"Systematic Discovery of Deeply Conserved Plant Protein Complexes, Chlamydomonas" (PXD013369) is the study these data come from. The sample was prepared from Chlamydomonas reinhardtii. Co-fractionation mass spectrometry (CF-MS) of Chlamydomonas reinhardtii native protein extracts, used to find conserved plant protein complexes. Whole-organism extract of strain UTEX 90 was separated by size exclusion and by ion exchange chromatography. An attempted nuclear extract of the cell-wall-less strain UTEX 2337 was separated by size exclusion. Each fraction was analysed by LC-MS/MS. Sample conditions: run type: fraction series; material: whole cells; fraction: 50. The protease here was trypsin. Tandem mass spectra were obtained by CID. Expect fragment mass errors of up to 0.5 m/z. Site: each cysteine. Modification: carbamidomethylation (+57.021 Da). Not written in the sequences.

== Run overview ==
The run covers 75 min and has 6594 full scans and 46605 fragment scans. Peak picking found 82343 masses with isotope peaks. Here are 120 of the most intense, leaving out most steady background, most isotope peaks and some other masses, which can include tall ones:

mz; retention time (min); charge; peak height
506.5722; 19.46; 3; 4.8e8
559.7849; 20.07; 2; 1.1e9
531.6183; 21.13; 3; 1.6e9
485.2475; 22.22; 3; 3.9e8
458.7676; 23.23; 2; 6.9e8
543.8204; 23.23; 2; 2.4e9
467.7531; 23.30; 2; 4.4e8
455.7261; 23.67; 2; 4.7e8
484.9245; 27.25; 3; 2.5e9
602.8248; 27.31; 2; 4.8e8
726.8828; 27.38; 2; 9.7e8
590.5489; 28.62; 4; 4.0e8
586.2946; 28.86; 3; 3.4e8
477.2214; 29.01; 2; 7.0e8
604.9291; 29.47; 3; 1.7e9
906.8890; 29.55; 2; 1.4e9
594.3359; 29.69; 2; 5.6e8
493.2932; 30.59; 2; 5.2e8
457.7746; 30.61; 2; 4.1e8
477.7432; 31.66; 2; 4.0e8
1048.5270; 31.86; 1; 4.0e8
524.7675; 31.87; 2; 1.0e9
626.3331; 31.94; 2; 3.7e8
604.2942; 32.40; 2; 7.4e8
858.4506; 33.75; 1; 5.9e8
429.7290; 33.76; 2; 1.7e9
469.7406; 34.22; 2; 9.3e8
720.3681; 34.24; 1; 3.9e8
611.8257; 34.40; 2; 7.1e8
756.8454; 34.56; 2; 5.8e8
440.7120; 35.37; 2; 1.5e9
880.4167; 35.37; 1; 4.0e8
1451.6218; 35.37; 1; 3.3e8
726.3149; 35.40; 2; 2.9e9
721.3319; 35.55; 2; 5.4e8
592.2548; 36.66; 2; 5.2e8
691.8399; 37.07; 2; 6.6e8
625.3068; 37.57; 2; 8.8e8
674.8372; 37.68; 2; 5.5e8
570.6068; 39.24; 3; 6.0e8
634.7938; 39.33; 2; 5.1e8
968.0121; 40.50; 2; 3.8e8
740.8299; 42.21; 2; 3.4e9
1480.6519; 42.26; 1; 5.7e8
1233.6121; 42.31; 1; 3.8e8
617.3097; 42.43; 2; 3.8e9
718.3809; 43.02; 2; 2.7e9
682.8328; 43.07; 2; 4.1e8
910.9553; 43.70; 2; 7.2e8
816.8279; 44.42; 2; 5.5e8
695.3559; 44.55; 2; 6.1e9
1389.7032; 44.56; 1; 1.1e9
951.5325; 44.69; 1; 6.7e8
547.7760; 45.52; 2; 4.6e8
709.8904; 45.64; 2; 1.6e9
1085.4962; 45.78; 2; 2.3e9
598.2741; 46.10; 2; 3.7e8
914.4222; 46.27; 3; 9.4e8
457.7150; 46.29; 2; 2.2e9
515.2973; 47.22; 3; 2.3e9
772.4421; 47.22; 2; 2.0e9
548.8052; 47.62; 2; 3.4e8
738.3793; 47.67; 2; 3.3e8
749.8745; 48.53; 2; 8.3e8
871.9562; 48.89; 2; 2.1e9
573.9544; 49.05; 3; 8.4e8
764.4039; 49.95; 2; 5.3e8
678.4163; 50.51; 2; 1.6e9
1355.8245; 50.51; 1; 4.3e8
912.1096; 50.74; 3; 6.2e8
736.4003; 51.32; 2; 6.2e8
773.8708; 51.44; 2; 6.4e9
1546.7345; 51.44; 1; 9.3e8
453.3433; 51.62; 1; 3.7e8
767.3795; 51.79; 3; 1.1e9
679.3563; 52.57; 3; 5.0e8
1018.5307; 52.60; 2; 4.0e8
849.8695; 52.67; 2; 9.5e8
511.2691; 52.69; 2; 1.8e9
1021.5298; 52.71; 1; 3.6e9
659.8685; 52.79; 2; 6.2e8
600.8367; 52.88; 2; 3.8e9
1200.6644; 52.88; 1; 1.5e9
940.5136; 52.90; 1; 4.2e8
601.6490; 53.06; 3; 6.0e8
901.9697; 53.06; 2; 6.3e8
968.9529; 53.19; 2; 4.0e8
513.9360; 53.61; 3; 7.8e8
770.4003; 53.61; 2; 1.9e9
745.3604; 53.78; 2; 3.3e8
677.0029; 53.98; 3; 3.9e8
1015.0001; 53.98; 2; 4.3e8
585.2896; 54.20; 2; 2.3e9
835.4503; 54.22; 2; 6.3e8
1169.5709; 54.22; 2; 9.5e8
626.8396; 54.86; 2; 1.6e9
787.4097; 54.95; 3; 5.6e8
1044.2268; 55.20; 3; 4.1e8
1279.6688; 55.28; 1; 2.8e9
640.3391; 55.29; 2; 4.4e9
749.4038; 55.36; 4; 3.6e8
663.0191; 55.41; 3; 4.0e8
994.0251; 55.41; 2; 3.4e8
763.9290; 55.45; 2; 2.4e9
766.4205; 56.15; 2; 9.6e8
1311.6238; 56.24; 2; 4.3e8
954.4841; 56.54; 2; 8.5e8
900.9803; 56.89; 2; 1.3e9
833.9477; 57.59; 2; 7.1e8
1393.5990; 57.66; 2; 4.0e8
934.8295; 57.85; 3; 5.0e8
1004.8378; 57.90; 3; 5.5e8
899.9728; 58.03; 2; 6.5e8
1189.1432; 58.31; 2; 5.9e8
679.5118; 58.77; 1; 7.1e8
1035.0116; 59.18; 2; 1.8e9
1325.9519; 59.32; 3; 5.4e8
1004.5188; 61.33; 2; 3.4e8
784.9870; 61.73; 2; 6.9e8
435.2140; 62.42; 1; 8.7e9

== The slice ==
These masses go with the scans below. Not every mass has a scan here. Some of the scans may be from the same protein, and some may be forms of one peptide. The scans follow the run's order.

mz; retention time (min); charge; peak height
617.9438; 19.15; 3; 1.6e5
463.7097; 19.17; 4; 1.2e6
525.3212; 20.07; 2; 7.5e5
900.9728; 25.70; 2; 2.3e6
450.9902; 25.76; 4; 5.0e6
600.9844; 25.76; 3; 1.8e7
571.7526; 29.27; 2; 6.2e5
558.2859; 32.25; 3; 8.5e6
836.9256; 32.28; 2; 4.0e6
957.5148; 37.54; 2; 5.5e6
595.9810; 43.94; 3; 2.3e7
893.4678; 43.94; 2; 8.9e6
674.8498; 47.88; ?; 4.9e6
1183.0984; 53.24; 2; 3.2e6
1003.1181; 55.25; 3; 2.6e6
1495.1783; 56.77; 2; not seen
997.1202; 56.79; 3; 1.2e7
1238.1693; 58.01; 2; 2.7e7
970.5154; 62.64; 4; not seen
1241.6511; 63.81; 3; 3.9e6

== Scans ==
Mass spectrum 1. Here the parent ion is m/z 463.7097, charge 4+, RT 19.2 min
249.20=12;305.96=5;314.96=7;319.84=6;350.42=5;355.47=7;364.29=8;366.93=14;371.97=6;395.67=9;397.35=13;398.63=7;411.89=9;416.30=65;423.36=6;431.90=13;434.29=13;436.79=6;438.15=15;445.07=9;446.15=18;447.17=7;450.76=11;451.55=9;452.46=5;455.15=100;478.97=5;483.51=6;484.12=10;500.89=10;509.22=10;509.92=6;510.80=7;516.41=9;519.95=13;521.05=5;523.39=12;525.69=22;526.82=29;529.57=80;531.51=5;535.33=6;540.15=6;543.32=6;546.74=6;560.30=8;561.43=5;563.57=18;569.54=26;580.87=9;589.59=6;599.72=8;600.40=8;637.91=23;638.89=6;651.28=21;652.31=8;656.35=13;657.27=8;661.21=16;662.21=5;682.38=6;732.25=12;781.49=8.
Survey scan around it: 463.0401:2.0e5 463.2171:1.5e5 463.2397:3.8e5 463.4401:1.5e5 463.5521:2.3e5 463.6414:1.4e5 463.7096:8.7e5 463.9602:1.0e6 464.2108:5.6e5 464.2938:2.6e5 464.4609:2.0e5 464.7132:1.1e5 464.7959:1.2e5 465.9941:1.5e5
Putative peptide: EHHHICFGCNYHLK
Probability: 0.99
Next best: none
Peak identities: 397.35 y3 | 446.15 y7^2+ | 500.89 b8-18^2+ | 509.92 b8^2+ | 519.95 y8^2+ | 529.57 y12^3+ | 543.32 y4-17 | 560.30 y4 | 580.87 b9-18^2+ | 599.72 y9^2+ | 637.91 b10-18^2+ | 656.35 y10^2+ or y5-18

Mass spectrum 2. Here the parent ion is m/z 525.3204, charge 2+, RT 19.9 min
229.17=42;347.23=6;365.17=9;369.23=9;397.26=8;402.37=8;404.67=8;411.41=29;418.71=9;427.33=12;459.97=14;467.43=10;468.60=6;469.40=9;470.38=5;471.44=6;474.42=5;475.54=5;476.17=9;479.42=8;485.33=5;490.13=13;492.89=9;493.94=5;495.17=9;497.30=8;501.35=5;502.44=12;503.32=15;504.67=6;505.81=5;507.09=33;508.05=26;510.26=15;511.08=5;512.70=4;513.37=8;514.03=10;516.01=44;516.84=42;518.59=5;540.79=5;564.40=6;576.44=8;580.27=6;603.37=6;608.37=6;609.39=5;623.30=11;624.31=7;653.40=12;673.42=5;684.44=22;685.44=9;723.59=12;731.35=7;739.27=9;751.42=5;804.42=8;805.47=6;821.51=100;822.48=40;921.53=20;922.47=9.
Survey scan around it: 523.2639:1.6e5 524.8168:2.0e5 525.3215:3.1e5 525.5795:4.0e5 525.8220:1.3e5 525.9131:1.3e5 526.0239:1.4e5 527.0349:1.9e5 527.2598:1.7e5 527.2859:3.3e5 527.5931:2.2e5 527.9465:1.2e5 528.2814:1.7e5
Putative peptide: KGLKPEPAPL
Probability: 0.99
Next best: none
Peak identities: 229.17 y2 | 397.26 y4 | 411.41 b8^2+ | 427.33 b4 | 459.97 b9^2+ | 516.01 precursor-18^2+ | 623.30 y6 | 653.40 b6 | 751.42 y7 | 804.42 b8-17 | 821.51 b8 | 822.48 b8 13C | 921.53 y9 | 922.47 y9 13C

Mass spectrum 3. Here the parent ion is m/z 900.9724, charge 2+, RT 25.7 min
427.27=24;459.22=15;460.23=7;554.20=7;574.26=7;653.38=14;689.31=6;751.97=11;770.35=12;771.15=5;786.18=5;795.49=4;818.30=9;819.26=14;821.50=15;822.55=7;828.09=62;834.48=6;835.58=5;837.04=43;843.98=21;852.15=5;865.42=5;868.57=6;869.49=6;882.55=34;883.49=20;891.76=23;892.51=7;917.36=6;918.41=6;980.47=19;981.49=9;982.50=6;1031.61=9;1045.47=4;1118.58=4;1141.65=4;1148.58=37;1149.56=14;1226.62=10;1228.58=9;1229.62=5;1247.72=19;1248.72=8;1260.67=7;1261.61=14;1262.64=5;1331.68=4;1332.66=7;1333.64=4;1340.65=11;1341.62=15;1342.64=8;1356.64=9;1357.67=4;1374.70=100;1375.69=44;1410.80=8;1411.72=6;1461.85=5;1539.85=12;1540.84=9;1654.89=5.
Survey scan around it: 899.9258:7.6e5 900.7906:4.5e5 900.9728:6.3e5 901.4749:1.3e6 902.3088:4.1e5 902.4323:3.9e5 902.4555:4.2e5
Compared with scan 2, this peptide measures about 751.30 Da heavier. Shared peaks include scan 2's b4, b6 and b8. Moved by the same mass: scan 2's y2 to 980.47 (y8 here), y4 to 1148.58 (y10 here), y6 to 1374.70 (y12 here).
Putative peptide: KGLKPEPAPLSEYEDK
Probability: 0.99
Next best: none
Peak identities: 427.27 b4 | 554.20 y4 | 653.38 b6 | 751.97 y13^2+ | 770.35 y6 | 771.15 y6 13C | 821.50 b8 | 822.55 b8 13C | 828.09 b15^2+ or y15-18^2+ | 837.04 y15^2+ | 865.42 y7-18 | 891.76 precursor-18^2+ | 980.47 y8 | 981.49 y8 13C | 1031.61 b10 | 1118.58 b11 | 1148.58 y10 | 1149.56 y10 13C | 1247.72 b12 | 1248.72 b12 13C | 1260.67 y11-17 | 1356.64 y12-18 | 1374.70 y12 | 1375.69 y12 13C | 1410.80 b13 | 1411.72 b13 13C | 1539.85 b14 | 1540.84 b14 13C

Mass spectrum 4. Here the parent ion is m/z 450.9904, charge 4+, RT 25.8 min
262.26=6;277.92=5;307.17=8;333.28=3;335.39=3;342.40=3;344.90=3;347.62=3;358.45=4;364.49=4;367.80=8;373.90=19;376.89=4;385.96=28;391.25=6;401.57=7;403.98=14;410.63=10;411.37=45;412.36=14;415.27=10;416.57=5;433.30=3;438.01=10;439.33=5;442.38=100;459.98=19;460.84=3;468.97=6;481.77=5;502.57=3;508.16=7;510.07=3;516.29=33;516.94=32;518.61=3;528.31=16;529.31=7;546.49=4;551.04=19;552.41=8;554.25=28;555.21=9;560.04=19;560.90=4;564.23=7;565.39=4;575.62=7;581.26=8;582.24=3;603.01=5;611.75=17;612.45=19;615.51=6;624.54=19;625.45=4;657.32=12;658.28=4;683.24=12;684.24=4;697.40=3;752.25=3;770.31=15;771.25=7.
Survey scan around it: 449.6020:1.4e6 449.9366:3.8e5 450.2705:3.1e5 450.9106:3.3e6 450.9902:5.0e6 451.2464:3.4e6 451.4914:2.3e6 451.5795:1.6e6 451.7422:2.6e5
Putative peptide: KGLKPEPAPLSEYEDK
Probability: 0.99
Next best: none
Peak identities: 262.26 y2 | 385.96 y6^2+ | 391.25 y3 | 411.37 b8^2+ | 442.38 y7^2+ | 459.98 b9^2+ | 516.29 b10^2+ | 551.04 b11-18^2+ | 554.25 y4 | 555.21 y4 13C | 560.04 b11^2+ | 624.54 b12^2+ | 683.24 y5 | 684.24 y5 13C | 770.31 y6 | 771.25 y6 13C

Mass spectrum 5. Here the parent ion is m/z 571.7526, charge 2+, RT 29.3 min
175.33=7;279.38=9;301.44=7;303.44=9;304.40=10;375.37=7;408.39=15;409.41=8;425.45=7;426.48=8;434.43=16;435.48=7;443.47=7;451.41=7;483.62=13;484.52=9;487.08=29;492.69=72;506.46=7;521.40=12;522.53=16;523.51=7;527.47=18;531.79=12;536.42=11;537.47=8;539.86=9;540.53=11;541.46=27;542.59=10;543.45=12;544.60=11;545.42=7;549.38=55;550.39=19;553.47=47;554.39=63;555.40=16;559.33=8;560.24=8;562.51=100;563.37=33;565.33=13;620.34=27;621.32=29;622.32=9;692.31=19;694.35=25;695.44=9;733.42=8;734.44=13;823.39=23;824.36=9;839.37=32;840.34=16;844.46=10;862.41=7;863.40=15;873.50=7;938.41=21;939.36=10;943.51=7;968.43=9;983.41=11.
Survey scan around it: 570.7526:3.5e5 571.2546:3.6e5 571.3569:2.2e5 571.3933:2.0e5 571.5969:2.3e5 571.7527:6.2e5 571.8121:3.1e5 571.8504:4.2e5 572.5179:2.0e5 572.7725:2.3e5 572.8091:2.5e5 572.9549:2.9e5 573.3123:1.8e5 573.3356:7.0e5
Putative peptide: GM(+15.99)VFEEMQR
Probability: 0.99
Next best: none
Peak identities: 451.41 b4 | 543.45 y8^2+ | 562.51 precursor-18^2+ | 692.31 y5 | 839.37 y6 | 938.41 y7 | 939.36 y7 13C | 968.43 b8

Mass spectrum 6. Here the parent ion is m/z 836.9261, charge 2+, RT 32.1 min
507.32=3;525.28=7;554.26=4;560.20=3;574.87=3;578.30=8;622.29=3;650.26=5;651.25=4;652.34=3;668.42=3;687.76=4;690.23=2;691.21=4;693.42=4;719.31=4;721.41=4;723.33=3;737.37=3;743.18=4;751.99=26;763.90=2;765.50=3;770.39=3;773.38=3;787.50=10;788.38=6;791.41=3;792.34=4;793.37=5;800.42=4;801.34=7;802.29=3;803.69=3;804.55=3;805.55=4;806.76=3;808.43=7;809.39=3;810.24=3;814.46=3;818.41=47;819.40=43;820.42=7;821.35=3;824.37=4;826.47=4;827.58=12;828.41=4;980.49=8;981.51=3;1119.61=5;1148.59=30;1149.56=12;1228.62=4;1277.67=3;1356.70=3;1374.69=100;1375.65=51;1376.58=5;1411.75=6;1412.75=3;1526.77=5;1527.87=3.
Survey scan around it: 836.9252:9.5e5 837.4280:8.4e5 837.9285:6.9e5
Against scan 3, the neutral mass is about 128.09 Da lighter. Recurring here: scan 3's y4, y6, y8, y10, y12 and y13^2+. Moved by the same mass: that scan's b6 to 525.28 (b5 here), b8 to 693.42 (b7 here), b12 to 1119.61 (b11 here), b14 to 1411.75 (b13 here).
Putative peptide: GLKPEPAPLSEYEDK
Probability: 0.99
Next best: none
Peak identities: 507.32 b5-18 | 525.28 b5 | 554.26 y4 | 574.87 y10^2+ | 622.29 b6 | 693.42 b7 | 751.99 y13^2+ | 770.39 y6 | 773.38 b8-17 | 808.43 y14^2+ | 827.58 precursor-18^2+ | 980.49 y8 | 981.51 y8 13C | 1119.61 b11 | 1148.59 y10 | 1149.56 y10 13C | 1277.67 y11 | 1356.70 y12-18 | 1374.69 y12 | 1375.65 y12 13C | 1411.75 b13 | 1412.75 b13 13C | 1526.77 b14 | 1527.87 b14 13C

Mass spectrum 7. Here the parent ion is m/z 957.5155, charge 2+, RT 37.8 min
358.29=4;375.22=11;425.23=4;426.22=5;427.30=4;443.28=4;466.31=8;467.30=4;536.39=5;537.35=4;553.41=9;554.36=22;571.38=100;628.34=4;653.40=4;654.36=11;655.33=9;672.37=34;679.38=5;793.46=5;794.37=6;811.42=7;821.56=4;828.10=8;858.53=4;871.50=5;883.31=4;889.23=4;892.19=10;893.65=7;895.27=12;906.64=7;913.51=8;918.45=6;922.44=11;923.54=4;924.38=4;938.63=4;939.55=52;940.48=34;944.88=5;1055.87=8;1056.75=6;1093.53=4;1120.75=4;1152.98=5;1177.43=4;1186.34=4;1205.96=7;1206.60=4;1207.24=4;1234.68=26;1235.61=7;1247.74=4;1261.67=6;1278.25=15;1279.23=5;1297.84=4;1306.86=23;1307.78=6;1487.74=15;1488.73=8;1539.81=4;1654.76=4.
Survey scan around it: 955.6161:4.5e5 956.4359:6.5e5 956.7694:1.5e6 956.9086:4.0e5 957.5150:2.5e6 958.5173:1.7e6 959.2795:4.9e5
Compared with scan 3, this peptide measures about 113.09 Da heavier. The peaks in common include that scan's b6, b8, b12 and b14. Moved by the same mass, divided by the ion's charge: that scan's y6 to 883.31 (y7 here), y8 to 1093.53 (y9 here), y10 to 1261.67 (y11 here), y12 to 1487.74 (y13 here), y15^2+ to 893.65 (y16^2+ here).
Putative peptide: KGLKPEPAPLSEYEDKL
Probability: 0.90
Next best: none
Peak identities: 358.29 y3-17 | 375.22 y3 | 653.40 b6 | 793.46 a8 | 821.56 b8 | 828.10 b15^2+ | 883.31 y7 | 892.19 b16^2+ | 893.65 y16^2+ | 918.45 b9 | 1093.53 y9 | 1247.74 b12 | 1261.67 y11 | 1487.74 y13 | 1488.73 y13 13C | 1539.81 b14 | 1654.76 b15

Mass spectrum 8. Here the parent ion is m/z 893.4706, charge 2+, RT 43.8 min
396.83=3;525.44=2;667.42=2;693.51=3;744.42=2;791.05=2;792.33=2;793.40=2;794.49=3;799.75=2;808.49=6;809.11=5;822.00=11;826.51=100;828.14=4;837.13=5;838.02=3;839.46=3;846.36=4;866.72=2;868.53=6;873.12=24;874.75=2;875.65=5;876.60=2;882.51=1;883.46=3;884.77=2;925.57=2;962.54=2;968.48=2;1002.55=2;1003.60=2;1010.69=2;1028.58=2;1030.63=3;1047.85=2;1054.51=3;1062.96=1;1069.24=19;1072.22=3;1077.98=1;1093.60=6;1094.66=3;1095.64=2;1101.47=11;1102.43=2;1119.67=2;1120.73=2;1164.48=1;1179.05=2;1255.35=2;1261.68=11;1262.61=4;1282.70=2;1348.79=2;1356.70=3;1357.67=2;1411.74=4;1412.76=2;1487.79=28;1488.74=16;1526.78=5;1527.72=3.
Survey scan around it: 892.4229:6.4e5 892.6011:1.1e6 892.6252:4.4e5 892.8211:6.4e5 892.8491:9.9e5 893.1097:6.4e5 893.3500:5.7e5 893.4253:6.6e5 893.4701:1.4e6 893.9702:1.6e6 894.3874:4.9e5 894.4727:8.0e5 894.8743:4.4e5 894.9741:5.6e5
Relative to scan 6, this peptide measures about 113.09 Da heavier. The peaks in common include that scan's b7, b11, b13 and b14. Moved by the same mass: that scan's y4 to 667.42 (y5 here), y6 to 883.46 (y7 here), y8 to 1093.60 (y9 here), y10 to 1261.68 (y11 here), y12 to 1487.79 (y13 here).
Putative peptide: GLKPEPAPLSEYEDKL
Probability: 0.99
Next best: none
Peak identities: 667.42 y5 | 693.51 b7 | 744.42 y13^2+ | 808.49 y14^2+ | 875.65 a9 | 883.46 y7 | 1093.60 y9 | 1094.66 y9 13C | 1119.67 b11 | 1261.68 y11 | 1262.61 y11 13C | 1282.70 b12 | 1411.74 b13 | 1412.76 b13 13C | 1487.79 y13 | 1488.74 y13 13C | 1526.78 b14 | 1527.72 b14 13C

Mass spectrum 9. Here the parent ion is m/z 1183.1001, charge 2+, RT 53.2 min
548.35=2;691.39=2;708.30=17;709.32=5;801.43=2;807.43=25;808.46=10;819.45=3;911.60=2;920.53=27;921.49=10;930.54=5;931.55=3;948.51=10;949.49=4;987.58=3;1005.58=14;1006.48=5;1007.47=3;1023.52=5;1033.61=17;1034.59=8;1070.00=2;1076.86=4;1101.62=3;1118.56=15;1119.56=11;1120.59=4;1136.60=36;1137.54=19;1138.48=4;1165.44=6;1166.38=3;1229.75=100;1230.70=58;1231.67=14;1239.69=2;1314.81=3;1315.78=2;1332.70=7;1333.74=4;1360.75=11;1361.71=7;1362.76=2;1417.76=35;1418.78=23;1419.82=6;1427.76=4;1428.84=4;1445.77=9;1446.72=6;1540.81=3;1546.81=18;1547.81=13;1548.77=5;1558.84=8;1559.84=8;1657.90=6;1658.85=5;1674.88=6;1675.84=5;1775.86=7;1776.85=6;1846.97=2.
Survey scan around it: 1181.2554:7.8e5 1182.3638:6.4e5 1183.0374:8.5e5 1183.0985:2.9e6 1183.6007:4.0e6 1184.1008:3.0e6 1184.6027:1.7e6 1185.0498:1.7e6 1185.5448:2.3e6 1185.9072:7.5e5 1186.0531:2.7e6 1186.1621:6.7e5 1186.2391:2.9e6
Putative peptide: LIEYATQEGMPVIIVCTSGGAR
Probability: 0.99
Next best: none
Peak identities: 548.35 y6 | 691.39 b6 | 708.30 y7 | 709.32 y7 13C | 801.43 b7-18 | 807.43 y8 | 808.46 y8 13C | 819.45 b7 | 920.53 y9 | 921.49 y9 13C | 930.54 b8-18 | 948.51 b8 | 949.49 b8 13C | 987.58 b9-18 | 1005.58 b9 or y19^2+ | 1033.61 y10 | 1034.59 y10 13C | 1070.00 y20^2+ | 1118.56 b10-18 | 1136.60 b10 | 1137.54 b10 13C | 1229.75 y12 | 1230.70 y12 13C | 1314.81 b12-18 | 1332.70 b12 | 1333.74 b12 13C | 1360.75 y13 | 1361.71 y13 13C | 1417.76 y14 | 1418.78 y14 13C | 1427.76 b13-18 | 1445.77 b13 | 1446.72 b13 13C | 1540.81 b14-18 | 1546.81 y15 | 1547.81 y15 13C | 1558.84 b14 | 1559.84 b14 13C | 1657.90 b15 | 1658.85 b15 13C | 1674.88 y16 | 1675.84 y16 13C | 1775.86 y17 | 1776.85 y17 13C | 1846.97 y18

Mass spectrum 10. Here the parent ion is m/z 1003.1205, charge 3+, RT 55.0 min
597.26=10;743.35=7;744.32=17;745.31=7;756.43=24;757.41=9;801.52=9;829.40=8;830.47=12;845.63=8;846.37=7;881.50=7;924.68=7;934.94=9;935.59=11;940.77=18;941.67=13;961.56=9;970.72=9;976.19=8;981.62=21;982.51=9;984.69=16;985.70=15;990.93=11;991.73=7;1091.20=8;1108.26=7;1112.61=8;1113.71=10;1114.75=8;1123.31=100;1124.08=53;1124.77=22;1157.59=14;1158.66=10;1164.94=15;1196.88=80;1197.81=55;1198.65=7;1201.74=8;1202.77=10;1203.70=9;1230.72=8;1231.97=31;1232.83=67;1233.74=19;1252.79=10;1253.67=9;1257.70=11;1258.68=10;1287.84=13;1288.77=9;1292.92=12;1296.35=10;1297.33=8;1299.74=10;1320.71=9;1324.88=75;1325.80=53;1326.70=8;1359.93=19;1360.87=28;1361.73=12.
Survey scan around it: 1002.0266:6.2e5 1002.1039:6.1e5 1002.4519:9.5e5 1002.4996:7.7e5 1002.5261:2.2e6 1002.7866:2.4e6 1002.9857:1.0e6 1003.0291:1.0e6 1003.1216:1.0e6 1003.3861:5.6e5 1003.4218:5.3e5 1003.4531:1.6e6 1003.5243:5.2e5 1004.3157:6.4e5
Putative peptide: ANTAGQAFPQCVFDHWDVMPM(+15.99)NPLDK selected as M+2
Probability: 0.80
Next best: ANTAGQAFPQCVFDHWDVM(+15.99)PMNPLDK selected as M+2 (0.10)
The peaks do not settle the modification site.
Peak identities (best match): 597.26 b7-17 | 743.35 b8-18 | 744.32 b8-17 | 830.47 y7 | 961.56 y8 | 1123.31 y18^2+ | 1157.59 y10-18 | 1158.66 y10-18 13C | 1196.88 y19^2+ | 1201.74 b21-18^2+ | 1231.97 y20^2+ | 1296.35 y21^2+ | 1324.88 y22^2+

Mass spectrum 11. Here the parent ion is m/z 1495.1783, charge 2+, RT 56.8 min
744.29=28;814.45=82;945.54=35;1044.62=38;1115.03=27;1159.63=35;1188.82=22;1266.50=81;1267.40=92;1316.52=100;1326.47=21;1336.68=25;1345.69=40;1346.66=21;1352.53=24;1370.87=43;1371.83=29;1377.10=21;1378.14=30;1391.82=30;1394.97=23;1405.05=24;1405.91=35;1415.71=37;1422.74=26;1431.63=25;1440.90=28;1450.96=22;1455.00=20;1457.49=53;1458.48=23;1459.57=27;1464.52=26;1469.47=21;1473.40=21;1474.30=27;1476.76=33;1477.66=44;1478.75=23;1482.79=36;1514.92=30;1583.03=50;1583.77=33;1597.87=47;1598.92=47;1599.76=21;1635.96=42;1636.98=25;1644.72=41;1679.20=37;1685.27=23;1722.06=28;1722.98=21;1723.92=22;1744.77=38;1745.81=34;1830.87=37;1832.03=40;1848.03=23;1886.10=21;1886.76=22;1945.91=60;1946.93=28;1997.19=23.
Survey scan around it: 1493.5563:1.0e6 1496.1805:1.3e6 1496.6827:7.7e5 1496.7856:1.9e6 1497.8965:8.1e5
Putative peptide: ANTAGQAFPQCVFDHWDVMPMNPLDK
Probability: 0.99
Next best: none
Peak identities: 744.29 b8-17 | 814.45 y7 | 945.54 y8 | 1044.62 y9 | 1115.03 y18^2+ | 1159.63 y10 | 1188.82 y19^2+ | 1345.69 y11 | 1346.66 y11 13C | 1352.53 y23^2+ | 1450.96 y25-18^2+ | 1482.79 y12 | 1597.87 y13 | 1598.92 y13 13C | 1644.72 b15 | 1744.77 y14 | 1745.81 y14 13C | 1830.87 b16 | 1832.03 b16 13C | 1945.91 b17 | 1946.93 b17 13C

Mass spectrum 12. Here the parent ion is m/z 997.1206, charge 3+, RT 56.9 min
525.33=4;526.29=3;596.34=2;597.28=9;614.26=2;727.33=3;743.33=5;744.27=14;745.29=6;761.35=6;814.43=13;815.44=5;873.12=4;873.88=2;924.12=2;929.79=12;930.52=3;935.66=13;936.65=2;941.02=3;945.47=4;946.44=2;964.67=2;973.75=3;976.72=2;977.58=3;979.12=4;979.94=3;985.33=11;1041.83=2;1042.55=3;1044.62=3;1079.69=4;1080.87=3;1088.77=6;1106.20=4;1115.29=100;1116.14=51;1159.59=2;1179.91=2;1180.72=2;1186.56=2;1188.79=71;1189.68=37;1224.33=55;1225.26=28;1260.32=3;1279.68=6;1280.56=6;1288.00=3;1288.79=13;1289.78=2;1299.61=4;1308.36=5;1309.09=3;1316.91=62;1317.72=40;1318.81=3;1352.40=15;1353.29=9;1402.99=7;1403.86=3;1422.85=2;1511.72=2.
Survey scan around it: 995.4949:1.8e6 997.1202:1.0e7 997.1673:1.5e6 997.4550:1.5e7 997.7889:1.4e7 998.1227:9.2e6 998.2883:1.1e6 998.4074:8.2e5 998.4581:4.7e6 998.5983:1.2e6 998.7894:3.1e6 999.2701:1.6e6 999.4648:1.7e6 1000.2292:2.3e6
Same neutral mass as scan 11, at another charge and at about the same time. The peaks in common include scan 11's y7, y8, y9, y10, y18^2+, y19^2+ and y23^2+.
Putative peptide: ANTAGQAFPQCVFDHWDVMPMNPLDK
Probability: 0.99
Next best: none
Peak identities: 525.33 b6-18 | 596.34 b7-18 | 597.28 b7-17 | 614.26 b7 | 743.33 b8-18 | 744.27 b8-17 | 745.29 b8-17 13C | 761.35 b8 | 814.43 y7 | 815.44 y7 13C | 873.12 y14^2+ | 929.79 y24-18^3+ or y24-17^3+ | 935.66 y24^3+ | 945.47 y8 | 946.44 y8 13C | 1044.62 y9 | 1115.29 y18^2+ | 1159.59 y10 | 1188.79 y19^2+ | 1224.33 y20^2+ | 1288.00 y21^2+ | 1316.91 y22^2+ | 1352.40 y23^2+

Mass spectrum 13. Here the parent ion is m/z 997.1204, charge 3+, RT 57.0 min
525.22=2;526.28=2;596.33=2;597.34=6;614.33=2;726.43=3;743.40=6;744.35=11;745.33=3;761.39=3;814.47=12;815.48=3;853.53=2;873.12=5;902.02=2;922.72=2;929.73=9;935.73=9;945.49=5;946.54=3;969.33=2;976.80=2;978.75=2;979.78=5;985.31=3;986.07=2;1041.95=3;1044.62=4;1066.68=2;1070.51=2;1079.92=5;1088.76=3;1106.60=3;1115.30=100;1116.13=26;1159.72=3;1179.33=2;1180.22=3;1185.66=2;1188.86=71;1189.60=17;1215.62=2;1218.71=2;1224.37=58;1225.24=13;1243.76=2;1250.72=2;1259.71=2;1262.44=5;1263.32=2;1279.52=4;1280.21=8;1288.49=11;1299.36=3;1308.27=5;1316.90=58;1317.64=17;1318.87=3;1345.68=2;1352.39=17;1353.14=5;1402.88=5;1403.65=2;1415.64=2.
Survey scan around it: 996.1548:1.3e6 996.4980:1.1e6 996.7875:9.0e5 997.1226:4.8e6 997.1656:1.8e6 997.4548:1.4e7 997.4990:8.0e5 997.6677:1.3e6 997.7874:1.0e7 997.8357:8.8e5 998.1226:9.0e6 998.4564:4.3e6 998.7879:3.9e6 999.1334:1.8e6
The same precursor as scan 12 and at about the same time. The peaks in common include that scan's y14^2+, y18^2+, y19^2+, y20^2+, y21^2+, y22^2+, y23^2+ and y24^3+.
Putative peptide: ANTAGQAFPQCVFDHWDVMPMNPLDK
Probability: 0.99
Next best: none
Peak identities: 526.28 b6-17 | 596.33 b7-18 | 597.34 b7-17 | 614.33 b7 | 743.40 b8-18 | 744.35 b8-17 | 761.39 b8 | 814.47 y7 | 815.48 y7 13C | 873.12 y14^2+ | 935.73 y24^3+ | 945.49 y8 | 946.54 y8 13C | 1044.62 y9 | 1066.68 y17^2+ | 1115.30 y18^2+ | 1159.72 y10 | 1188.86 y19^2+ | 1224.37 y20^2+ | 1259.71 b22^2+ | 1288.49 y21^2+ | 1316.90 y22^2+ | 1345.68 y11 | 1352.39 y23^2+ | 1402.88 y24^2+

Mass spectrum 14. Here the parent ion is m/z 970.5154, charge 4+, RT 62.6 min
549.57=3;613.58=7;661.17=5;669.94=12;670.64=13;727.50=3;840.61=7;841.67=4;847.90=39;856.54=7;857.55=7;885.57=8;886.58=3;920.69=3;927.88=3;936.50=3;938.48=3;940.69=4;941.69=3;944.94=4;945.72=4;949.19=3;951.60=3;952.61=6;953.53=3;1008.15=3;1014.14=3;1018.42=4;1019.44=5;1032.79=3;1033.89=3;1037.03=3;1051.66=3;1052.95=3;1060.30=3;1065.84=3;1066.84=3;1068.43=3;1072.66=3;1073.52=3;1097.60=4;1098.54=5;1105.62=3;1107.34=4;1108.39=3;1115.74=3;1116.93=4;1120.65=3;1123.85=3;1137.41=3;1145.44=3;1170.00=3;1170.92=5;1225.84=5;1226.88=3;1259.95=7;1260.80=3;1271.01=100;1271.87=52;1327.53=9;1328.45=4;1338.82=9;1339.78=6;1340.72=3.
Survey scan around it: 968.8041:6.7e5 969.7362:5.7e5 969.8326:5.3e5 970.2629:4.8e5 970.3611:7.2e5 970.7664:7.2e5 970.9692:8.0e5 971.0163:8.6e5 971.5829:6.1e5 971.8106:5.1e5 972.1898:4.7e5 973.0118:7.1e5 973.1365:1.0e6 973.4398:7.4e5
Putative peptide: RVIEQTLQEQLPDDFQTAEYLLEHGLLDLVVPR selected as M+1
Probability: 0.55
Next best: something unlisted (0.45)
Peak identities: 669.94 b11^2+ | 727.50 b6 | 840.61 b7 | 841.67 b7 13C | 847.90 y22^3+ | 1097.60 b9 | 1225.84 b10 | 1226.88 b10 13C | 1271.01 y22^2+ | 1327.53 y23^2+ | 1338.82 b11 | 1339.78 b11 13C

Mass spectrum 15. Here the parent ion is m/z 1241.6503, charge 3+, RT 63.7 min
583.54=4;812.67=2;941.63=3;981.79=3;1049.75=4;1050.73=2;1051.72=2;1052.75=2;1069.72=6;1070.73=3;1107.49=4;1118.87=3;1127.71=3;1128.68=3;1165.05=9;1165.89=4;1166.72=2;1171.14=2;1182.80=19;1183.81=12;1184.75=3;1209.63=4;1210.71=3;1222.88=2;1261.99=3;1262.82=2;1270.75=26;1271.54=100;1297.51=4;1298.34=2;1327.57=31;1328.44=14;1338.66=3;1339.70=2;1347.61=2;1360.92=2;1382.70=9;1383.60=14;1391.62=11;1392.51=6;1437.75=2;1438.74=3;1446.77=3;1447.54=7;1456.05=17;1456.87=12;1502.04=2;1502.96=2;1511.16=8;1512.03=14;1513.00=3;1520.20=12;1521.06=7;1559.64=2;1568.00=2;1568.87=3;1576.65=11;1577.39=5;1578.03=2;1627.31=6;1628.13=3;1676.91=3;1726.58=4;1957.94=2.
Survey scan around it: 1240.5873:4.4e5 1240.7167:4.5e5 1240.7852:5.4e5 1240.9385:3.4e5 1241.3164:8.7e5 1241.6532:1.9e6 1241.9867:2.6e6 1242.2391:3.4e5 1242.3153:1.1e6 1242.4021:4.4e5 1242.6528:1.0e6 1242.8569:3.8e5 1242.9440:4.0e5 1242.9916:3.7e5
Putative peptide: VIEQTLQEQLPDDFQ(+0.98)TAEYLLEHGLLDLVVPR
Probability: 0.75
Next best: something unlisted (0.25)
Peak identities: 583.54 y5 | 941.63 b8 | 981.79 y9 | 1069.72 b9 | 1070.73 b9 13C | 1107.49 y19^2+ | 1118.87 y10 | 1165.05 y20^2+ | 1171.14 y30^3+ | 1222.88 y21^2+ | 1271.54 y22^2+ | 1327.57 y23^2+ | 1360.92 y12 | 1382.70 y24-18^2+ | 1456.05 y25^2+ or y13-18 | 1511.16 y26-18^2+ | 1520.20 y26^2+ | 1576.65 y27^2+ | 1676.91 b29^2+ | 1726.58 b30^2+ | 1957.94 b17

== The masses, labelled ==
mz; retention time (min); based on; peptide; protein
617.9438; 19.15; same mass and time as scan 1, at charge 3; EHHHICFGCNYHLK; CoA carboxyltransferase N-terminal domain-containing protein (A0A2K3D1L8)
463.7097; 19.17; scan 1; EHHHICFGCNYHLK; CoA carboxyltransferase N-terminal domain-containing protein (A0A2K3D1L8)
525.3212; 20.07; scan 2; KGLKPEPAPL; Elongation factor Tu, chloroplastic (A8JHX9)
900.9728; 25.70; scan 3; KGLKPEPAPLSEYEDK; Elongation factor Tu, chloroplastic (A8JHX9)
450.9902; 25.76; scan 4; KGLKPEPAPLSEYEDK; Elongation factor Tu, chloroplastic (A8JHX9)
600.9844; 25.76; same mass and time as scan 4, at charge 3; KGLKPEPAPLSEYEDK; Elongation factor Tu, chloroplastic (A8JHX9)
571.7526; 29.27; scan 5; GM(+15.99)VFEEMQR; Elongation factor Tu, chloroplastic (A8JHX9)
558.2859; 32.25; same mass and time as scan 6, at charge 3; GLKPEPAPLSEYEDK; Elongation factor Tu, chloroplastic (A8JHX9)
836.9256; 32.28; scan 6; GLKPEPAPLSEYEDK; Elongation factor Tu, chloroplastic (A8JHX9)
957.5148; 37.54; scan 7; KGLKPEPAPLSEYEDKL; Elongation factor Tu, chloroplastic (A8JHX9)
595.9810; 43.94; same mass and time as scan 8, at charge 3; GLKPEPAPLSEYEDKL; Elongation factor Tu, chloroplastic (A8JHX9)
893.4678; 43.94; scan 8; GLKPEPAPLSEYEDKL; Elongation factor Tu, chloroplastic (A8JHX9)
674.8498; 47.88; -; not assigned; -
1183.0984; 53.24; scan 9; LIEYATQEGMPVIIVCTSGGAR; CoA carboxyltransferase N-terminal domain-containing protein (A0A2K3D1L8)
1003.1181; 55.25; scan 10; ANTAGQAFPQCVFDHWDVMPM(+15.99)NPLDK selected as M+2 (site uncertain); Elongation factor Tu, chloroplastic (A8JHX9)
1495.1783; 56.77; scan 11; ANTAGQAFPQCVFDHWDVMPMNPLDK; Elongation factor Tu, chloroplastic (A8JHX9)
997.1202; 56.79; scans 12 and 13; ANTAGQAFPQCVFDHWDVMPMNPLDK; Elongation factor Tu, chloroplastic (A8JHX9)
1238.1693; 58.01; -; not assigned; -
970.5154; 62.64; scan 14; RVIEQTLQEQLPDDFQTAEYLLEHGLLDLVVPR selected as M+1 (uncertain); CoA carboxyltransferase N-terminal domain-containing protein (A0A2K3D1L8), if the peptide is right
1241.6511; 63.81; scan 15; VIEQTLQEQLPDDFQ(+0.98)TAEYLLEHGLLDLVVPR (uncertain); CoA carboxyltransferase N-terminal domain-containing protein (A0A2K3D1L8), if the peptide is right

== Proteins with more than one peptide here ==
- Scans 1 and 9: 2 peptides of CoA carboxyltransferase N-terminal domain-containing protein (CHLRE_12g484000v5, A0A2K3D1L8). These scans cover residues 86-99 and 190-211 of its 455 residues. Scans 14 and 15 may belong here too.
- Scans 2, 3, 4, 5, 6, 7, 8, 10, 11, 12 and 13: 7 peptides of Elongation factor Tu, chloroplastic (CHLRE_12g516200v5, A8JHX9). These scans cover residues 755-763, 789-814 and 829-845 of its 845 residues.